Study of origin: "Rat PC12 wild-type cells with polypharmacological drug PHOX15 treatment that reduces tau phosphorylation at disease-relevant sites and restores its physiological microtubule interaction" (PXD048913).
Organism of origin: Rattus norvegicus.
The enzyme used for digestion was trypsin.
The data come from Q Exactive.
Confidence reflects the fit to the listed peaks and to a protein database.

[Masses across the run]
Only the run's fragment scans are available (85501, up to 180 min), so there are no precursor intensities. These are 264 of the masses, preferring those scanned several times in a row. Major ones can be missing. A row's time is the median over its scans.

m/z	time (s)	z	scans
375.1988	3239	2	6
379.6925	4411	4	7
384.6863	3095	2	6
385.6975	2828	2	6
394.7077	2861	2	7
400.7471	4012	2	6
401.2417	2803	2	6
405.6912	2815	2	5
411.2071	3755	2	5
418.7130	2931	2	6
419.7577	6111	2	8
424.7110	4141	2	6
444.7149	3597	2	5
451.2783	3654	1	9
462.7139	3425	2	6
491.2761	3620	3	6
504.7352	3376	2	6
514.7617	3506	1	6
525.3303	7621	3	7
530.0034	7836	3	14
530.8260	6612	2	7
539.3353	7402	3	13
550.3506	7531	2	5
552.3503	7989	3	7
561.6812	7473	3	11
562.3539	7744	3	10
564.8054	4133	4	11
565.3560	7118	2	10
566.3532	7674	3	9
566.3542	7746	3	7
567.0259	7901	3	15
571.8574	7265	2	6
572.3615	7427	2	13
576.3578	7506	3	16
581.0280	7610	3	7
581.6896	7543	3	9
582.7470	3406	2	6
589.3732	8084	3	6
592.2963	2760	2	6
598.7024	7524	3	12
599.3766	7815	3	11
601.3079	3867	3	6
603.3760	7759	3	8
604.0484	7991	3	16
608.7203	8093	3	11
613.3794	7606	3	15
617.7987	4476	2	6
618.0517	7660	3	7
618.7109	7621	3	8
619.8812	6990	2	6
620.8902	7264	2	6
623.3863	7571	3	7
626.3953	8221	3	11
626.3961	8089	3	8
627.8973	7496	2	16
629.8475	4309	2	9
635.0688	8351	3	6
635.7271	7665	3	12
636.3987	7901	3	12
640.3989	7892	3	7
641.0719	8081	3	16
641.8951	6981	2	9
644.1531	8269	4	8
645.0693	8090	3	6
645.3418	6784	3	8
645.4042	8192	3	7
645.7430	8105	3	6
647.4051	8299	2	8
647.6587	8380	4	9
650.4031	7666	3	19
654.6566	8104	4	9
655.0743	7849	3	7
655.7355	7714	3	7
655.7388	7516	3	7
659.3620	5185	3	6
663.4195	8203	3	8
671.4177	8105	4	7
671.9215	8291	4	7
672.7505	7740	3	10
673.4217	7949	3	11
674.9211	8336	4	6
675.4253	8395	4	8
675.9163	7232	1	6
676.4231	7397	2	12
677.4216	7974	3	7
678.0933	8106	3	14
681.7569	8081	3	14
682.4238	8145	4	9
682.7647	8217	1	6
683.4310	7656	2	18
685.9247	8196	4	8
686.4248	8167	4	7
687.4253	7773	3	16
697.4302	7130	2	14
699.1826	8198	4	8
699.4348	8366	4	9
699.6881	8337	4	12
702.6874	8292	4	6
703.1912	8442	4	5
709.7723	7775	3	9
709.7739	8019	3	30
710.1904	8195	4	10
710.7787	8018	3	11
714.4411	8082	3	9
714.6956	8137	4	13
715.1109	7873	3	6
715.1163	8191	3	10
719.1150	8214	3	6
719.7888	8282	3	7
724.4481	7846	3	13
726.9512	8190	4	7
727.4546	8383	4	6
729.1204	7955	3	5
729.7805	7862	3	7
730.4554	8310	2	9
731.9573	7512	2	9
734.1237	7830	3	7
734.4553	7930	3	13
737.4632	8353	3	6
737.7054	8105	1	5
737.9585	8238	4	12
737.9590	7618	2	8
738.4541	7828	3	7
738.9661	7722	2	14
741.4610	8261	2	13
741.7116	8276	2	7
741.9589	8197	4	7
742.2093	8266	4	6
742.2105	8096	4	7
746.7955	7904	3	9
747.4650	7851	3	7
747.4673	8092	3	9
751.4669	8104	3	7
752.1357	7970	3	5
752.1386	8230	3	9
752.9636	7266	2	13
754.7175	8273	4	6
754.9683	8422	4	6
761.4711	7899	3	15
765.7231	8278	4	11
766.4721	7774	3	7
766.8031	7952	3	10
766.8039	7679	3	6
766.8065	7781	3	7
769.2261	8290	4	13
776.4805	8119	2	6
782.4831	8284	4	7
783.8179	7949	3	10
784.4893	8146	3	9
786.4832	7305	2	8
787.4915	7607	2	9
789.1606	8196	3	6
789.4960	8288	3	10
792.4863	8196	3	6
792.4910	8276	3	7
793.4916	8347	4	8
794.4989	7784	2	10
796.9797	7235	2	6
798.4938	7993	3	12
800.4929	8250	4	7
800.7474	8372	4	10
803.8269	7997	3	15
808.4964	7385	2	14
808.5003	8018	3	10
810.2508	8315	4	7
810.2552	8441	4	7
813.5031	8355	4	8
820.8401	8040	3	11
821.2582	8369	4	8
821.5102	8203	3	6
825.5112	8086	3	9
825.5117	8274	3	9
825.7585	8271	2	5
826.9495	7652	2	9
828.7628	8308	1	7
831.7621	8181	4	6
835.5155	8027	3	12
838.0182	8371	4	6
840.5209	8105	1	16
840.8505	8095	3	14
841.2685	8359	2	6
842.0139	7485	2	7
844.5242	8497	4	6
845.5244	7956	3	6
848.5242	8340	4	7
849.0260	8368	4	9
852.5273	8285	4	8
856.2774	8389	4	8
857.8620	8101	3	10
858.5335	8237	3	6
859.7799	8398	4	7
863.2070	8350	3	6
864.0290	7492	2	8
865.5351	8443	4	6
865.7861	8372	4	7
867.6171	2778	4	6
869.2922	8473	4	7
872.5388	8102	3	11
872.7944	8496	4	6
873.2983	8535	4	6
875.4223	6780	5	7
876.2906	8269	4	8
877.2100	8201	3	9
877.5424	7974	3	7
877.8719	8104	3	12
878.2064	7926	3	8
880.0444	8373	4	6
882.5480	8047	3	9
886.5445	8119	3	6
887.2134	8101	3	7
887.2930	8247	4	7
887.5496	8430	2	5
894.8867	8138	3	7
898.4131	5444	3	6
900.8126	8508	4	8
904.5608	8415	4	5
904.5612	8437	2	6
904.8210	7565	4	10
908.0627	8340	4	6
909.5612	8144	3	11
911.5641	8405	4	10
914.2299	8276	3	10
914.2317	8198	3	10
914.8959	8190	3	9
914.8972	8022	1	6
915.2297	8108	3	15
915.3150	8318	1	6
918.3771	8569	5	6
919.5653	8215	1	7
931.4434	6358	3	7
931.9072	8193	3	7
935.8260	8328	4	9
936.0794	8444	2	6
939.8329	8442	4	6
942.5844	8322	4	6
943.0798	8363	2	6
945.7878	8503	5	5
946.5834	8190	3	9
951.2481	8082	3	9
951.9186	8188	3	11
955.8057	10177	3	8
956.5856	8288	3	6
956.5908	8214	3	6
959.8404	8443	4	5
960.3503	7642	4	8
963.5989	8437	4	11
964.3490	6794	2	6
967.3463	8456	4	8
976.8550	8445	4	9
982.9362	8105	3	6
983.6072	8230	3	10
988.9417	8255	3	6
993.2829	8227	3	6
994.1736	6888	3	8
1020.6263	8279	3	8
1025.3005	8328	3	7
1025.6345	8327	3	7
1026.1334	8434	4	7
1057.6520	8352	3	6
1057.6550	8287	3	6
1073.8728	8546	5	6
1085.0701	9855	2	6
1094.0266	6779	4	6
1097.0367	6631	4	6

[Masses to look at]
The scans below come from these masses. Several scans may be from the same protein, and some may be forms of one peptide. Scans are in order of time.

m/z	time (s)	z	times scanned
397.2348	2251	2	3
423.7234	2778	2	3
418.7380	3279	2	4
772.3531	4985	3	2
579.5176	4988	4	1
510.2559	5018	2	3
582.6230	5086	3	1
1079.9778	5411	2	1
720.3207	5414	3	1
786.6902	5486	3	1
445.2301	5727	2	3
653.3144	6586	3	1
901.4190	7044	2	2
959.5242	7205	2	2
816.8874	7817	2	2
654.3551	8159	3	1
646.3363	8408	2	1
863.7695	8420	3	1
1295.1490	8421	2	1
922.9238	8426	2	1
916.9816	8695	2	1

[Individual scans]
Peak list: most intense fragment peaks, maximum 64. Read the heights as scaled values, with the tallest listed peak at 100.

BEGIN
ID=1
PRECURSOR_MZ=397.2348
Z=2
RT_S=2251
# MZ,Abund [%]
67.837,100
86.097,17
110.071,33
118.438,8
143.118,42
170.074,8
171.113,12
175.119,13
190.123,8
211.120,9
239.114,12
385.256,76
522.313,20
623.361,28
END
Peaks accounted for:
immonium L/I	86.10
immonium H	110.07
a(2)	143.12
b(2)	171.11
y(1)	175.12
int TH-CO	211.12
int TH	239.11
y(3)	385.26
y(4)	522.31
y(5)	623.36
Hits:
1. GLTHPIR (probable)
Protein: Glutathione S-transferase Mu 1 (Gstm1, P04905)

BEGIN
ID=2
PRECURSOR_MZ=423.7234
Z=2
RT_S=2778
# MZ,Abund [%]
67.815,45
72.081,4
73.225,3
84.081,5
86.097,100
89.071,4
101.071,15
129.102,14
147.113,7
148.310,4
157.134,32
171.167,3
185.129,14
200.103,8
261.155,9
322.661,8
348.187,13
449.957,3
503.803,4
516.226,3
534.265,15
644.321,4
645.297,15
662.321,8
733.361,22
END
Peaks accounted for:
immonium K-NH3	84.08
immonium L/I	86.10
immonium Q	101.07
y(1)-H2O	129.10
y(1)	147.11
a(2)	157.13
b(2)	185.13
int AQ	200.10
y(2)	261.16
y(5)-H2O++	322.66
y(3)	348.19
y(4)	534.27
y(5)-NH3	645.30
y(5)	662.32
y(6)	733.36
Hits:
1. LAQWSNK (probable)
Protein: Glutathione S-transferase Mu 1 (Gstm1, P04905)

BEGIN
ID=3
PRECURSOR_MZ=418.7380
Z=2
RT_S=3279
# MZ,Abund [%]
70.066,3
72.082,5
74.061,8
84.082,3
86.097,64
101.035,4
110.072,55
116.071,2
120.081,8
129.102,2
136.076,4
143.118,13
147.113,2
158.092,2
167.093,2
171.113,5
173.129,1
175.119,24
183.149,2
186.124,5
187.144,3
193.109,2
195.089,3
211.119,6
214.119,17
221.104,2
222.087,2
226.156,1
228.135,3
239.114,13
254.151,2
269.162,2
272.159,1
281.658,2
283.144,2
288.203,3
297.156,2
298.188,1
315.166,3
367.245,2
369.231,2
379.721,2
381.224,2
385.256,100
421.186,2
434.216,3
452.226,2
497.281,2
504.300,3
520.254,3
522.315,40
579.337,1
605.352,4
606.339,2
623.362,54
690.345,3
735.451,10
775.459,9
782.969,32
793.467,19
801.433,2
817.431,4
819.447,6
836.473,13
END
Against scan 1, the neutral mass is about 43.01 Da heavier. Shared peaks include that scan's y(1), y(3), y(4) and y(5). Moved by the same mass: scan 1's b(2) to 214.12.
Peaks accounted for:
immonium P	70.07
immonium T	74.06
immonium L/I	86.10
b(1)	101.04
immonium H	110.07
y(1)-NH3	158.09
y(1)	175.12
a(2)	186.12
int TH-CO	211.12
b(2)	214.12
int TH-H2O	221.10
int TH	239.11
y(2)	288.20
b(3)-H2O	297.16
b(3)	315.17
y(3)-H2O	367.25
y(3)	385.26
b(4)-H2O	434.22
b(4)	452.23
y(4)	522.32
y(5)-H2O	605.35
y(5)-NH3	606.34
y(5)	623.36
p	836.47
Hits:
1. [+43.0058]-GLTHPIR (probable)
Protein: Glutathione S-transferase Mu 1 (Gstm1, P04905)

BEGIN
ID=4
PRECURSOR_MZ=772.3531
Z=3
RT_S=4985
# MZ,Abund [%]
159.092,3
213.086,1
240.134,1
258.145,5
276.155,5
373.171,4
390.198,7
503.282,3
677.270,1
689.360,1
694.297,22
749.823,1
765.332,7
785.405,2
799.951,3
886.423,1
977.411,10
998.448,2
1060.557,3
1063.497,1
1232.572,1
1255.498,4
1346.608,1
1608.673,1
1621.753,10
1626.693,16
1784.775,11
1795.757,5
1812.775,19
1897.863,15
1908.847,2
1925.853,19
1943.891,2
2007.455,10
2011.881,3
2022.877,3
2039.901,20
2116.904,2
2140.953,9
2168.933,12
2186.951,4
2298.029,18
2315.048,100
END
Peaks accounted for:
immonium W	159.09
int PD	213.09
y(2)-H2O	258.15
y(2)	276.16
y(3)-NH3	373.17
y(3)	390.20
y(4)	503.28
b(6)-NH3	677.27
y(5)	689.36
b(6)	694.30
b(13)++	749.82
b(7)	765.33
b(9)	977.41
y(17)++	998.45
y(8)	1060.56
b(11)	1255.50
b(14)-H2O	1608.67
y(13)	1621.75
b(14)	1626.69
a(15)	1784.78
b(15)-NH3	1795.76
b(15)	1812.78
a(16)	1897.86
b(16)-NH3	1908.85
b(16)	1925.85
b(17)-NH3	2022.88
b(17)	2039.90
y(18)-H2O	2140.95
b(18)	2168.93
p	2315.05
Hits:
1. RYAMGDAPDYDRSQWLNEK (confident)
Protein: Glutathione S-transferase Mu 1 (Gstm1, P04905)

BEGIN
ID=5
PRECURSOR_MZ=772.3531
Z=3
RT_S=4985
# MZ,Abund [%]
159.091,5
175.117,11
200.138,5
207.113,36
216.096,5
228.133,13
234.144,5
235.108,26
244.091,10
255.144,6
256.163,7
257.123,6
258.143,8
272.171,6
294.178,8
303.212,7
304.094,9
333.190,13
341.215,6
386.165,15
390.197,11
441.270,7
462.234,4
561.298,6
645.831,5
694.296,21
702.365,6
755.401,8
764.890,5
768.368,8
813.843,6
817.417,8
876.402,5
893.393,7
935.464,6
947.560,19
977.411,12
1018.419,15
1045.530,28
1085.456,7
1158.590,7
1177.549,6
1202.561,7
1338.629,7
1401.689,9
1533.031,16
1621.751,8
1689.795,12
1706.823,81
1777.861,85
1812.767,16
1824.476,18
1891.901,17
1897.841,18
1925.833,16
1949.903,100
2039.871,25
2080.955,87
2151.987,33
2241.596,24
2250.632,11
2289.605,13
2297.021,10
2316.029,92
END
Same neutral mass and time as scan 4, whose b(6), b(9), b(15), b(16), b(17), y(3) and y(13) recur. So it is probably the same peptide, though this scan can't settle it alone.
Peaks accounted for: no assignments
Hits: unidentified

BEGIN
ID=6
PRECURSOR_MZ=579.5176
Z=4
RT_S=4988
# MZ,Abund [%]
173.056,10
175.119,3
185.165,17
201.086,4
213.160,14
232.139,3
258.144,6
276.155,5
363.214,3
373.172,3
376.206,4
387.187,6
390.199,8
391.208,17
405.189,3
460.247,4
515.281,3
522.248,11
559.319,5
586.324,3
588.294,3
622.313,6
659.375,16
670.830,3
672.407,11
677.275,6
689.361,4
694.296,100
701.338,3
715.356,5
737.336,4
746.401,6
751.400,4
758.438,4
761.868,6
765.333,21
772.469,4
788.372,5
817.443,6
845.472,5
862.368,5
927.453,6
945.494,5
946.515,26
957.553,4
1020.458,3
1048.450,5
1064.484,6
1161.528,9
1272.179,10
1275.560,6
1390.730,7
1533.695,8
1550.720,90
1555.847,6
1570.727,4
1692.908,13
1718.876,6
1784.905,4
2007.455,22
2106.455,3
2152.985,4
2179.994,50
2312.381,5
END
Same neutral mass as scan 4, at another charge and at about the same time. The peaks in common include scan 4's b(6), b(7), y(2), y(3) and y(5).
Peaks accounted for:
int GD	173.06
y(2)-H2O	258.14
y(2)	276.16
a(3)	363.21
y(3)-NH3	373.17
y(3)	390.20
b(3)	391.21
b(4)	522.25
y(9)++	588.29
b(6)-NH3	677.28
y(5)	689.36
b(6)	694.30
a(7)	737.34
b(7)	765.33
b(17)++	1020.46
y(12)-NH3	1533.70
y(12)	1550.72
Hits:
1. RYAMGDAPDYDRSQWLNEK (probable)
Protein: Glutathione S-transferase Mu 1 (Gstm1, P04905)

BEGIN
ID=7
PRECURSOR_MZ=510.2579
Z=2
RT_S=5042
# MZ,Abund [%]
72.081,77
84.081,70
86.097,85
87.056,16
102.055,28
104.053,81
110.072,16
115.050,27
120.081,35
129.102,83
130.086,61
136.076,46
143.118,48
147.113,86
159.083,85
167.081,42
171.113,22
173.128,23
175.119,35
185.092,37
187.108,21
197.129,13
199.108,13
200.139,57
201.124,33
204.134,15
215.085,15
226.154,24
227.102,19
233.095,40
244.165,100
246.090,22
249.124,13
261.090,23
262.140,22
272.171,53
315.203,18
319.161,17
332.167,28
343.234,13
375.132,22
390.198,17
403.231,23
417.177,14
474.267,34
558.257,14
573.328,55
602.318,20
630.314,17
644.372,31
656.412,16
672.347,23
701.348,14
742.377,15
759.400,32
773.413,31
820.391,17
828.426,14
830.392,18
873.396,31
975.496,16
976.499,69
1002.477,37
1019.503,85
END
Peaks accounted for:
immonium K-NH3	84.08
immonium F	120.08
y(1)-H2O	129.10
y(1)-NH3	130.09
y(1)	147.11
y(2)	262.14
y(3)	319.16
y(4)	390.20
a(4)	602.32
b(4)	630.31
b(5)	701.35
y(7)	820.39
b(7)	873.40
p	1019.50
Hits:
1. [+43.0058]-RPWFAGDK (unlikely)
Protein: Glutathione S-transferase Mu 1 (Gstm1, P04905) (or a close relative), if the peptide is right

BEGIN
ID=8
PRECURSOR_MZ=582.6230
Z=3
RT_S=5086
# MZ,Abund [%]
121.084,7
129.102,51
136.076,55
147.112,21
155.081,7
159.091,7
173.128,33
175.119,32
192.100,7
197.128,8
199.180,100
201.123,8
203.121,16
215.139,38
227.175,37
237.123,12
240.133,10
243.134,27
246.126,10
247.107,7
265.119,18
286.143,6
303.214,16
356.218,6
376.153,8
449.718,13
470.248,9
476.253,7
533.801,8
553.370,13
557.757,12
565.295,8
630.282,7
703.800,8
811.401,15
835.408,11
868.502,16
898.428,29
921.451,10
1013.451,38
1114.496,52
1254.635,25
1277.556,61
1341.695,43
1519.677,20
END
Peaks accounted for:
immonium Y	136.08
y(1)	175.12
a(2)	199.18
int LE-CO	215.14
b(2)	227.18
int YT-CO	237.12
int LE	243.13
int YT-H2O	247.11
int YT	265.12
y(2)	303.21
int LLE	356.22
y(7)++	449.72
y(9)++	557.76
y(10)-H2O++	630.28
y(11)++	703.80
y(6)	811.40
y(7)	898.43
y(8)	1013.45
y(9)	1114.50
y(10)	1277.56
y(12)	1519.68
Hits:
1. LLLEYTDSSYEEKR (confident)
Protein: Glutathione S-transferase Mu 1 (Gstm1, P04905) (or a close relative)

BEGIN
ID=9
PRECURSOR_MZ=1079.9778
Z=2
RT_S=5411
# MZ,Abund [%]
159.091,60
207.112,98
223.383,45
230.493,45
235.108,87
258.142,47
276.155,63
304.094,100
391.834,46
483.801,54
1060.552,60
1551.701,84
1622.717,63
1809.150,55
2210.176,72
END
Peaks accounted for:
immonium W	159.09
a(2)	207.11
b(2)	235.11
y(2)-H2O	258.14
y(2)	276.16
int MGD	304.09
y(8)	1060.55
Hits:
1. YAMGDAPDYDRSQWLNEK (possible)
Protein: Glutathione S-transferase Mu 1 (Gstm1, P04905), if the peptide is right

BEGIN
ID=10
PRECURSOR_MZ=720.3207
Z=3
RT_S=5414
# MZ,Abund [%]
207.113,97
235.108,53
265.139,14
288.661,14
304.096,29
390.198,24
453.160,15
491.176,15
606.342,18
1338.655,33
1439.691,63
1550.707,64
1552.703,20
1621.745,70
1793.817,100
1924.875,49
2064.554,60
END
Against scan 6, the neutral mass is about 156.10 Da lighter. Shared peaks include that scan's y(3) and y(12). Shifted by that mass: scan 6's b(3) to 235.11 (b(2) here).
Peaks accounted for:
a(2)	207.11
b(2)	235.11
int MGD	304.10
y(3)	390.20
int PDYD	491.18
y(10)	1338.66
y(12)	1550.71
y(13)	1621.75
y(15)	1793.82
y(16)	1924.88
Hits:
1. YAMGDAPDYDRSQWLNEK (probable)
Protein: Glutathione S-transferase Mu 1 (Gstm1, P04905)

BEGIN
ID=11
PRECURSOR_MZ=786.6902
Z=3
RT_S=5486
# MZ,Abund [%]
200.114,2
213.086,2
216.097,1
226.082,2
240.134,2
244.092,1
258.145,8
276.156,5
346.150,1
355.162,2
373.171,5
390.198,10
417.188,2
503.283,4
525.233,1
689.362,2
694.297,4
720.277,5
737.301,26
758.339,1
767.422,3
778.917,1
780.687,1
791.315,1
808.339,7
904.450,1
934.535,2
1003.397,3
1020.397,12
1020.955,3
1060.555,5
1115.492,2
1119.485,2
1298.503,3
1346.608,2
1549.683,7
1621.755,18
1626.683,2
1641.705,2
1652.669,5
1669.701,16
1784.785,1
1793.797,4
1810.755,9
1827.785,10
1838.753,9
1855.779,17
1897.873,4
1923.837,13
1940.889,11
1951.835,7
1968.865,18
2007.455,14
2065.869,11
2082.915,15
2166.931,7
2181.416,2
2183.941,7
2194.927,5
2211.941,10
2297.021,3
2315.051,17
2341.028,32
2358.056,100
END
Against scan 6, this peptide measures about 43.01 Da heavier. Shared peaks include that scan's y(2), y(3) and y(5). Shifted by that mass: scan 6's b(6) to 737.30, b(7) to 808.34.
Peaks accounted for:
b(1)	200.11
int PD	213.09
int SQ	216.10
int NE-H2O	226.08
int NE	244.09
y(2)-H2O	258.15
y(2)	276.16
b(2)-NH3	346.15
y(3)-NH3	373.17
y(3)	390.20
b(3)-NH3	417.19
y(4)	503.28
y(5)	689.36
b(6)-NH3	720.28
b(6)	737.30
p-H2O+++	780.69
b(7)-NH3	791.32
b(7)	808.34
y(7)	904.45
b(9)-NH3	1003.40
y(8)	1060.56
b(11)	1298.50
y(13)	1621.76
a(14)	1641.71
b(14)-NH3	1652.67
b(14)	1669.70
y(15)	1793.80
a(15)	1827.79
b(15)-NH3	1838.75
b(15)	1855.78
b(16)-NH3	1951.84
b(16)	1968.87
b(17)-NH3	2065.87
b(17)	2082.92
a(18)	2183.94
b(18)-NH3	2194.93
b(18)	2211.94
p	2358.06
Hits:
1. [+43.0058]-RYAMGDAPDYDRSQWLNEK (probable)
Protein: Glutathione S-transferase Mu 1 (Gstm1, P04905)

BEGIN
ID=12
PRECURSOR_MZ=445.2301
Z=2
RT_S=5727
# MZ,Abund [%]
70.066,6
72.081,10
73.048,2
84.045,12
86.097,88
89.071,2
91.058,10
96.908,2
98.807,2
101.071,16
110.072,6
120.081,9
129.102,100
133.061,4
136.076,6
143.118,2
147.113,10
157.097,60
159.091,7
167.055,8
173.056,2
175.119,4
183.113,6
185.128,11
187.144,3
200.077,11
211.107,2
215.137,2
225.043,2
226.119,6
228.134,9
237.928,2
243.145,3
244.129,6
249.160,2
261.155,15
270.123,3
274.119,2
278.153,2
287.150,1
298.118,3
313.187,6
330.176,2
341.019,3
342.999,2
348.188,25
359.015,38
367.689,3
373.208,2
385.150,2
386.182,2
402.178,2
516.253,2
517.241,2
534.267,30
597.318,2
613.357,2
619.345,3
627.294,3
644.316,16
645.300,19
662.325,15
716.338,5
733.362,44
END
Against scan 2, this peptide measures about 43.01 Da heavier. The peaks in common include that scan's y(1), y(2), y(3), y(4), y(5) and y(6).
Peaks accounted for:
immonium Q-NH3	84.05
immonium L/I	86.10
immonium Q	101.07
a(1)	129.10
y(1)	147.11
b(1)	157.10
immonium W	159.09
b(2)	228.13
y(2)-H2O	243.15
y(2)-NH3	244.13
y(2)	261.16
int WS	274.12
y(3)-H2O	330.18
y(3)	348.19
int AQW	386.18
int QWS	402.18
y(4)-H2O	516.25
y(4)-NH3	517.24
y(4)	534.27
y(5)-H2O	644.32
y(5)-NH3	645.30
y(5)	662.33
y(6)-NH3	716.34
y(6)	733.36
Hits:
1. [+43.0058]-LAQWSNK (probable)
Protein: Glutathione S-transferase Mu 1 (Gstm1, P04905)

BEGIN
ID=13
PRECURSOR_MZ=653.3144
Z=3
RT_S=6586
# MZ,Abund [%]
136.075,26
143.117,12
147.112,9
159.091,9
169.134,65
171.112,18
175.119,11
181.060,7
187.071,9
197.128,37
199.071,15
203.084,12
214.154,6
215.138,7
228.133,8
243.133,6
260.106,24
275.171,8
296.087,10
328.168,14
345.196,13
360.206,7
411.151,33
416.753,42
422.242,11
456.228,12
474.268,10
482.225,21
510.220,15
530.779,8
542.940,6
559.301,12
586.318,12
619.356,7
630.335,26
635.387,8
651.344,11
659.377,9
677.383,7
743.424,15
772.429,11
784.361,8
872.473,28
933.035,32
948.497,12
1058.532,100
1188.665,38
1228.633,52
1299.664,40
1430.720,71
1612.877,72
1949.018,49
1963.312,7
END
Peaks accounted for:
y(1)	147.11
b(2)-H2O	199.07
int GIG	228.13
int MAG	260.11
y(2)	275.17
int PVM	328.17
b(4)-H2O	411.15
y(3)	422.24
int PVMAG	456.23
b(5)-H2O	510.22
y(4)	559.30
y(10)++	586.32
y(5)	630.34
y(6)	743.42
y(7)	872.47
y(9)	1058.53
y(11)	1228.63
y(12)	1299.66
y(13)	1430.72
Hits:
1. ESDPVMAGIGEEIAHFQK (confident)
Protein: Nucleoporin 214 (Nup214, D4ACK1)

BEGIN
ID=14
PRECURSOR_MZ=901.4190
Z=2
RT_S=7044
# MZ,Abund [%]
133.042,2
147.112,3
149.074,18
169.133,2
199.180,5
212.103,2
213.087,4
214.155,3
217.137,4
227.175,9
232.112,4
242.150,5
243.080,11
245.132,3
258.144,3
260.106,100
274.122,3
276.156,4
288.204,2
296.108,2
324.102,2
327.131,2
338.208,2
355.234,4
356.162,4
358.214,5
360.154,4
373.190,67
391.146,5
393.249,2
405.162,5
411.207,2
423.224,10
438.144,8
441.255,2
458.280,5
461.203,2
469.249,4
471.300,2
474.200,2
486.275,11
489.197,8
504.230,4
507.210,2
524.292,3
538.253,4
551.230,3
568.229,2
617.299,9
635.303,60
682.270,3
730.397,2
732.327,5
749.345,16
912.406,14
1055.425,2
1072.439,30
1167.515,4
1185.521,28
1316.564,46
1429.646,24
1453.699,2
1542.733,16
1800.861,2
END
Peaks accounted for:
immonium C(cam)	133.04
y(1)	147.11
int LI-CO	199.18
int NP	212.10
int PD	213.09
int QL-CO	214.16
int IM-CO	217.14
int LI	227.18
a(2)	232.11
int QL	242.15
b(2)-NH3	243.08
int IM	245.13
y(2)-H2O	258.14
b(2)	260.11
int LC[+57.0215]	274.12
y(2)	276.16
int C[+57.0215]Y-CO	296.11
int C[+57.0215]Y	324.10
int NPD	327.13
int QLI	355.23
b(3)-NH3	356.16
int LIM	358.21
int PDF	360.15
b(3)	373.19
int MLC[+57.0215]	405.16
y(3)	423.22
int C[+57.0215]YN	438.14
a(4)	458.28
b(4)-NH3	469.25
int LIML	471.30
int NPDF	474.20
b(4)	486.28
int PDFE	489.20
y(4)	538.25
int LC[+57.0215]YN	551.23
int MLC[+57.0215]Y	568.23
y(5)	635.30
b(6)	730.40
y(6)	749.35
y(7)	912.41
y(8)	1072.44
y(9)	1185.52
y(10)	1316.56
y(11)	1429.65
y(12)	1542.73
Hits:
1. MQLIMLC[+57.0215]YNPDFEK (confident)
Protein: Glutathione S-transferase Mu 1 (Gstm1, P04905)

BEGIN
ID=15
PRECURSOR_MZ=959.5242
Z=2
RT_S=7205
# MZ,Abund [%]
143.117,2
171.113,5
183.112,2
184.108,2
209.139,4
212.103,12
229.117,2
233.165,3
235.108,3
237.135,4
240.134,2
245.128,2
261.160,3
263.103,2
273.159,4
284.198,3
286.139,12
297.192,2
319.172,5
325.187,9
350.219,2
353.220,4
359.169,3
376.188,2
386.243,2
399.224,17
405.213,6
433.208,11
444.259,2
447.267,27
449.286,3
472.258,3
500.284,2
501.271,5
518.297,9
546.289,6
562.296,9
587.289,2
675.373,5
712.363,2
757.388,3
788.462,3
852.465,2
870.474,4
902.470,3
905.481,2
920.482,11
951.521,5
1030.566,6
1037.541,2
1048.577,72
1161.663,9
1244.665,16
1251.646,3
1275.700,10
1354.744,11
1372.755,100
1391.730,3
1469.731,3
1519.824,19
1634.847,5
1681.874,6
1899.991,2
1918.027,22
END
Peaks accounted for:
a(2)	143.12
b(2)	171.11
int PN-CO	184.11
int PN	212.10
int LD	229.12
int DF-CO	235.11
int FP	245.13
int DF	263.10
b(3)	284.20
int GLD	286.14
int PNL	325.19
int FPN	359.17
int LDF	376.19
b(4)	399.22
int GLDF	433.21
y(4)	447.27
int FPNL	472.26
a(5)	518.30
b(5)	546.29
y(5)	562.30
y(6)	675.37
b(7)	757.39
y(7)	788.46
b(8)-H2O	852.47
b(8)	870.47
y(8)	951.52
y(9)-H2O	1030.57
y(9)	1048.58
y(10)	1161.66
y(11)	1275.70
y(12)-H2O	1354.74
y(12)	1372.76
y(13)	1519.82
y(14)	1634.85
Hits:
1. LGLDFPNLPYLIDGSRK (confident)
Protein: Glutathione S-transferase Mu 1 (Gstm1, P04905)

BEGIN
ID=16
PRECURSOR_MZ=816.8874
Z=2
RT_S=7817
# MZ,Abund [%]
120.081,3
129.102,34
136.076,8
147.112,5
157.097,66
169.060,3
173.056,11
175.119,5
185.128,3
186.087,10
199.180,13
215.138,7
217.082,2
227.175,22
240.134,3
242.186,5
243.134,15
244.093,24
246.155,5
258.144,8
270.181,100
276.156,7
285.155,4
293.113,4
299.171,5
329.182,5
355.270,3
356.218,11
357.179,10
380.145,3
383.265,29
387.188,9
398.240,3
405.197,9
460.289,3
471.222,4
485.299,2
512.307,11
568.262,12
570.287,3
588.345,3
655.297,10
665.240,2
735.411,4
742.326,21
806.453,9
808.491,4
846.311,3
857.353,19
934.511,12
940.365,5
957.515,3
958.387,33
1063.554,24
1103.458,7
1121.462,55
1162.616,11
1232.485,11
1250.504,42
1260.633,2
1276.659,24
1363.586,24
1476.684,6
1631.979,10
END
Peaks accounted for:
a(1)	129.10
immonium Y	136.08
y(1)	147.11
b(1)	157.10
int LL-CO	199.18
int LE-CO	215.14
int TD	217.08
int LL	227.18
a(2)	242.19
int LE	243.13
y(2)-H2O	258.14
b(2)	270.18
y(2)	276.16
int EY	293.11
a(3)	355.27
int LLE	356.22
int YTD	380.15
b(3)	383.27
y(3)-H2O	387.19
y(3)	405.20
b(4)	512.31
y(4)	568.26
y(5)	655.30
y(6)	742.33
y(7)	857.35
y(9)-H2O	1103.46
y(9)	1121.46
y(10)-H2O	1232.49
y(10)	1250.50
y(11)	1363.59
y(12)	1476.68
Hits:
1. [+43.0058]-LLLEYTDSSYEEK (probable)
Protein: Glutathione S-transferase Mu 1 (Gstm1, P04905) (or a close relative)

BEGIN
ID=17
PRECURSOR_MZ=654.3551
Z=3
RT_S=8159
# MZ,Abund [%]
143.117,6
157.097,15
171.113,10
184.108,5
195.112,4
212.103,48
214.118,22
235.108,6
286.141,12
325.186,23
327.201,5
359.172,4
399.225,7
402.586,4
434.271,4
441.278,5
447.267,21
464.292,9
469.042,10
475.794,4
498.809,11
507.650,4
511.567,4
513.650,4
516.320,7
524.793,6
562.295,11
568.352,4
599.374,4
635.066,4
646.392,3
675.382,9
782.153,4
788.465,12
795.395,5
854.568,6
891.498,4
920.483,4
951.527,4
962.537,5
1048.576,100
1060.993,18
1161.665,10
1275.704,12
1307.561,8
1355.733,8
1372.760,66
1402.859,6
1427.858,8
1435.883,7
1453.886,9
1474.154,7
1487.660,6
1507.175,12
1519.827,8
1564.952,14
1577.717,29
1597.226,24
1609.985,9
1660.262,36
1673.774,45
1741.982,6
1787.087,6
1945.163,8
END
Against scan 15, this peptide measures about 43.01 Da heavier. Shared peaks include scan 15's y(6), y(7), y(8), y(9), y(10), y(11), y(12) and y(13). Shifted by that mass: that scan's b(2) to 214.12, b(3) to 327.20.
Peaks accounted for:
b(1)	157.10
b(2)	214.12
int GLD	286.14
int PNL	325.19
b(3)	327.20
int FPN	359.17
int LIDG	399.23
y(4)	447.27
y(9)++	524.79
y(5)	562.30
y(6)	675.38
y(7)	788.47
y(8)	951.53
y(9)	1048.58
y(10)	1161.67
y(11)	1275.70
y(12)-NH3	1355.73
y(12)	1372.76
y(13)	1519.83
Hits:
1. [+43.0058]-LGLDFPNLPYLIDGSRK (probable)
Protein: Glutathione S-transferase Mu 1 (Gstm1, P04905)

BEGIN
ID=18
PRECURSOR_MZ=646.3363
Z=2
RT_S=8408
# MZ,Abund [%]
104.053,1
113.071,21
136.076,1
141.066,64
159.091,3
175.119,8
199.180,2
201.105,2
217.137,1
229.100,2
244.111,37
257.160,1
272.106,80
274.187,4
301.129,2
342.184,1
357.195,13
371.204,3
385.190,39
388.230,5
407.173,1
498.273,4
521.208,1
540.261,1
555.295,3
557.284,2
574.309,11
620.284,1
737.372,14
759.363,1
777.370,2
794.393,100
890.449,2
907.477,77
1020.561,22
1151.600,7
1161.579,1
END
Peaks accounted for:
immonium M	104.05
a(1)	113.07
immonium Y	136.08
b(1)	141.07
immonium W	159.09
y(1)	175.12
a(2)	244.11
y(2)-NH3	257.16
b(2)	272.11
y(2)	274.19
int WN	301.13
a(3)	357.20
y(3)-NH3	371.20
b(3)	385.19
y(3)	388.23
int GYW	407.17
b(4)	498.27
b(5)	555.30
y(4)-NH3	557.28
y(4)	574.31
y(5)	737.37
y(6)-NH3	777.37
y(6)	794.39
y(7)-NH3	890.45
y(7)	907.48
y(8)	1020.56
y(9)	1151.60
Hits:
1. [+43.0058]-PMILGYWNVR (probable)
Protein: Glutathione S-transferase Mu 1 (Gstm1, P04905)

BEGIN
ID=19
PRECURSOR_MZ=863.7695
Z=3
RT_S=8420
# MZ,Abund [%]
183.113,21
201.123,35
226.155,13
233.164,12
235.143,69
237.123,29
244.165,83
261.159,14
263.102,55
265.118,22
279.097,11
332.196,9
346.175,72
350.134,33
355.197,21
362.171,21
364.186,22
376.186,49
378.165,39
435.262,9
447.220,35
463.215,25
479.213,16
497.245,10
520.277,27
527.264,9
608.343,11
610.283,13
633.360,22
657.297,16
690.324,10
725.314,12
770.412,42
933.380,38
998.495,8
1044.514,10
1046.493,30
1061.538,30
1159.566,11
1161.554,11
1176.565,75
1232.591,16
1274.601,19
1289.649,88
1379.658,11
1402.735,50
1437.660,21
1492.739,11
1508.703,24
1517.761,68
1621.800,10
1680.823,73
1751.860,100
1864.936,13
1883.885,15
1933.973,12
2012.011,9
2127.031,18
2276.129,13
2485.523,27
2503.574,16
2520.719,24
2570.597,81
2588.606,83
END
Peaks accounted for:
b(2)-H2O	183.11
b(2)	201.12
y(2)-H2O	226.16
int FL-CO	233.16
int TY-CO	237.12
y(2)	244.17
int FL	261.16
int DF	263.10
int TY	265.12
int YD	279.10
int FLA	332.20
b(3)-H2O	346.18
int AYD	350.13
y(3)-H2O	355.20
int VDF	362.17
b(3)	364.19
int DFL	376.19
int YVD	378.17
int DFLA	447.22
int LAYD	463.22
int TYVD	479.21
y(4)	520.28
int HIFE	527.26
y(5)	633.36
y(6)	770.41
y(8)-NH3	1044.51
y(8)	1061.54
y(9)	1176.57
y(10)	1289.65
y(11)	1402.74
y(12)	1517.76
y(13)	1680.82
y(14)	1751.86
y(15)	1864.94
y(16)	2012.01
y(17)	2127.03
Hits:
1. VTYVDFLAYDILDQYHIFEPK (confident)
Protein: Glutathione S-transferase Mu 1 (Gstm1, P04905)

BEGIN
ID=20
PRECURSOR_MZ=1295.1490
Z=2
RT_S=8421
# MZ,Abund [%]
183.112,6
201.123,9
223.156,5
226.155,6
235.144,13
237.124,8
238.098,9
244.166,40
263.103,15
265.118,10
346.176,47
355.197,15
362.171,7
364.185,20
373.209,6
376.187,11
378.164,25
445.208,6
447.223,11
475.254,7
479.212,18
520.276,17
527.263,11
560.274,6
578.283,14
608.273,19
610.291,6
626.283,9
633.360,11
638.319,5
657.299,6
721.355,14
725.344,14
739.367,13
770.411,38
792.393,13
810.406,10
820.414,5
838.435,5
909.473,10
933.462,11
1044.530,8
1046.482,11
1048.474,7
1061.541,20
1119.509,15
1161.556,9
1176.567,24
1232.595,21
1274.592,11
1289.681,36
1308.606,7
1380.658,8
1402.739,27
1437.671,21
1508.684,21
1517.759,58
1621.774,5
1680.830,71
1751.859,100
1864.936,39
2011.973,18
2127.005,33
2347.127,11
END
The same neutral mass as scan 19, in a different charge state and at about the same time. Recurring here: that scan's y(8), y(9), y(11), y(12), y(13), y(14), y(15) and y(17).
Peaks accounted for:
b(2)-H2O	183.11
b(2)	201.12
y(2)-H2O	226.16
int TY-CO	237.12
y(2)	244.17
int DF	263.10
int TY	265.12
b(3)-H2O	346.18
y(3)-H2O	355.20
int VDF	362.17
b(3)	364.19
y(3)	373.21
int DFL	376.19
int YVD	378.16
int DFLA	447.22
int VDFL	475.25
int TYVD	479.21
y(4)	520.28
int HIFE	527.26
b(5)-H2O	560.27
b(5)	578.28
y(5)	633.36
b(6)	725.34
y(6)	770.41
b(7)-H2O	820.41
b(7)	838.44
b(8)	909.47
y(8)-NH3	1044.53
y(8)	1061.54
y(9)	1176.57
y(11)	1402.74
y(12)	1517.76
y(13)	1680.83
y(14)	1751.86
y(15)	1864.94
y(17)	2127.01
Hits:
1. VTYVDFLAYDILDQYHIFEPK (confident)
Protein: Glutathione S-transferase Mu 1 (Gstm1, P04905)

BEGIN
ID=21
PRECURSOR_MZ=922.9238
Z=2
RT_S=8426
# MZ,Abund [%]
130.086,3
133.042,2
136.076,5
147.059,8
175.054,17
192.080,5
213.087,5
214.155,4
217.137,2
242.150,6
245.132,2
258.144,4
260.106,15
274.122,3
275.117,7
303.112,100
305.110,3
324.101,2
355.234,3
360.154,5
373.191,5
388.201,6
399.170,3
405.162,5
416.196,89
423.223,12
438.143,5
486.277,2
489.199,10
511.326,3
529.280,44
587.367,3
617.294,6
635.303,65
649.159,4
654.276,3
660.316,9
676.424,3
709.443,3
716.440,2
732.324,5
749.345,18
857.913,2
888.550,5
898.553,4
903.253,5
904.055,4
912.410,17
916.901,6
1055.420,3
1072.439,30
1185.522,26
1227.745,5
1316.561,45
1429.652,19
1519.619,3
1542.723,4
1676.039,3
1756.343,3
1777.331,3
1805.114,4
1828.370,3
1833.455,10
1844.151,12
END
Against scan 14, this peptide measures about 43.01 Da heavier. The peaks in common include that scan's y(5), y(6), y(7), y(8), y(9), y(10), y(11) and y(12). Shifted by that mass: scan 14's b(2) to 303.11, b(3) to 416.20, b(4) to 529.28.
Peaks accounted for:
y(1)-NH3	130.09
immonium C(cam)	133.04
immonium Y	136.08
a(1)	147.06
b(1)	175.05
int PD	213.09
int QL-CO	214.16
int IM-CO	217.14
int QL	242.15
int IM	245.13
y(2)-H2O	258.14
int LC[+57.0215]	274.12
a(2)	275.12
b(2)	303.11
int C[+57.0215]Y	324.10
int QLI	355.23
int PDF	360.15
a(3)	388.20
b(3)-NH3	399.17
int MLC[+57.0215]	405.16
b(3)	416.20
y(3)	423.22
int C[+57.0215]YN	438.14
int QLIM	486.28
int PDFE	489.20
b(4)	529.28
y(5)-H2O	617.29
y(5)	635.30
b(5)	660.32
y(6)-NH3	732.32
y(6)	749.35
y(7)	912.41
y(8)-NH3	1055.42
y(8)	1072.44
y(9)	1185.52
y(10)	1316.56
y(11)	1429.65
y(12)	1542.72
Hits:
1. [+43.0058]-MQLIMLC[+57.0215]YNPDFEK (probable)
Protein: Glutathione S-transferase Mu 1 (Gstm1, P04905)

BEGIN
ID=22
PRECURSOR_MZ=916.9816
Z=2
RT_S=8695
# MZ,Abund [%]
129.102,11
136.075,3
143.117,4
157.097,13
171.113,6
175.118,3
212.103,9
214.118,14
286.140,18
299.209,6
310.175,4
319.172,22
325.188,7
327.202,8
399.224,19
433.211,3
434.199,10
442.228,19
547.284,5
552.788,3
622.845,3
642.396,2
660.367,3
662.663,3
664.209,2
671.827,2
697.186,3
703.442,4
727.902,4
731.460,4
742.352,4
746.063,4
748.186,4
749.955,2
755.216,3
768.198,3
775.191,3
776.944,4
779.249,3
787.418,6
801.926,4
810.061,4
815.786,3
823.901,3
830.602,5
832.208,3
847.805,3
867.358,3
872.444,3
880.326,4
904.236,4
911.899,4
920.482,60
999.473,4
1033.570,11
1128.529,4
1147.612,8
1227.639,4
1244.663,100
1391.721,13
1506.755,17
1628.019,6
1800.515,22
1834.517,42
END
Compared with scan 17, this peptide measures about 128.09 Da lighter. Recurring here: scan 17's b(1), b(2) and b(3). Moved by the same mass: scan 17's y(4) to 319.17 (y(3) here), y(5) to 434.20 (y(4) here), y(6) to 547.28 (y(5) here), y(7) to 660.37 (y(6) here), y(9) to 920.48 (y(8) here).
Peaks accounted for:
a(1)	129.10
immonium Y	136.08
int GL-CO	143.12
b(1)	157.10
int GL	171.11
y(1)	175.12
int PN	212.10
b(2)	214.12
int GLD	286.14
a(3)	299.21
y(3)	319.17
int PNL	325.19
b(3)	327.20
int LIDG	399.22
int GLDF	433.21
y(4)	434.20
b(4)	442.23
y(5)	547.28
y(6)	660.37
y(8)	920.48
y(9)	1033.57
y(10)	1147.61
y(11)-NH3	1227.64
y(11)	1244.66
y(12)	1391.72
y(13)	1506.76
Hits:
1. [+43.0058]-LGLDFPNLPYLIDGSR (probable)
Protein: Glutathione S-transferase Mu 1 (Gstm1, P04905)

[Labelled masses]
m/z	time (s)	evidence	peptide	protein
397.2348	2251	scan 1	GLTHPIR	Gstm1
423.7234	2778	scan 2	LAQWSNK	Gstm1
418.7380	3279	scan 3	[+43.0058]-GLTHPIR	Gstm1
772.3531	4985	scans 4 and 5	RYAMGDAPDYDRSQWLNEK	Gstm1
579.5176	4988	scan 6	RYAMGDAPDYDRSQWLNEK	Gstm1
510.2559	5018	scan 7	[+43.0058]-RPWFAGDK (only a guess)	Gstm1 (or a close relative), if the peptide is right
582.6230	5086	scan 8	LLLEYTDSSYEEKR	Gstm1 (or a close relative)
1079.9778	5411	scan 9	YAMGDAPDYDRSQWLNEK (uncertain)	Gstm1, if the peptide is right
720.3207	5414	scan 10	YAMGDAPDYDRSQWLNEK	Gstm1
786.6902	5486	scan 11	[+43.0058]-RYAMGDAPDYDRSQWLNEK	Gstm1
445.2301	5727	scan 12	[+43.0058]-LAQWSNK	Gstm1
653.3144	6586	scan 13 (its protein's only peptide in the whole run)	ESDPVMAGIGEEIAHFQK	Nup214 (rests on one peptide)
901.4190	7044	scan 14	MQLIMLC[+57.0215]YNPDFEK	Gstm1
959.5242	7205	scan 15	LGLDFPNLPYLIDGSRK	Gstm1
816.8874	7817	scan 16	[+43.0058]-LLLEYTDSSYEEK	Gstm1 (or a close relative)
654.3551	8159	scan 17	[+43.0058]-LGLDFPNLPYLIDGSRK	Gstm1
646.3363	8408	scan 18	[+43.0058]-PMILGYWNVR	Gstm1
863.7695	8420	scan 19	VTYVDFLAYDILDQYHIFEPK	Gstm1
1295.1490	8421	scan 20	VTYVDFLAYDILDQYHIFEPK	Gstm1
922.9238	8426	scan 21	[+43.0058]-MQLIMLC[+57.0215]YNPDFEK	Gstm1
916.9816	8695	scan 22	[+43.0058]-LGLDFPNLPYLIDGSR	Gstm1

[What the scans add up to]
- Scans 1, 2, 3, 4, 6, 8, 10, 11, 12, 14, 15, 16, 17, 18, 19, 20, 21 and 22: 11 peptides of Glutathione S-transferase Mu 1 (Gstm1, P04905). These scans cover residues 2-50, 53-69, 109-122, 153-173 and 212-218 of its 218 residues. 2 of the peptides could also come from a close relative. Scans 7 and 9 may belong here too.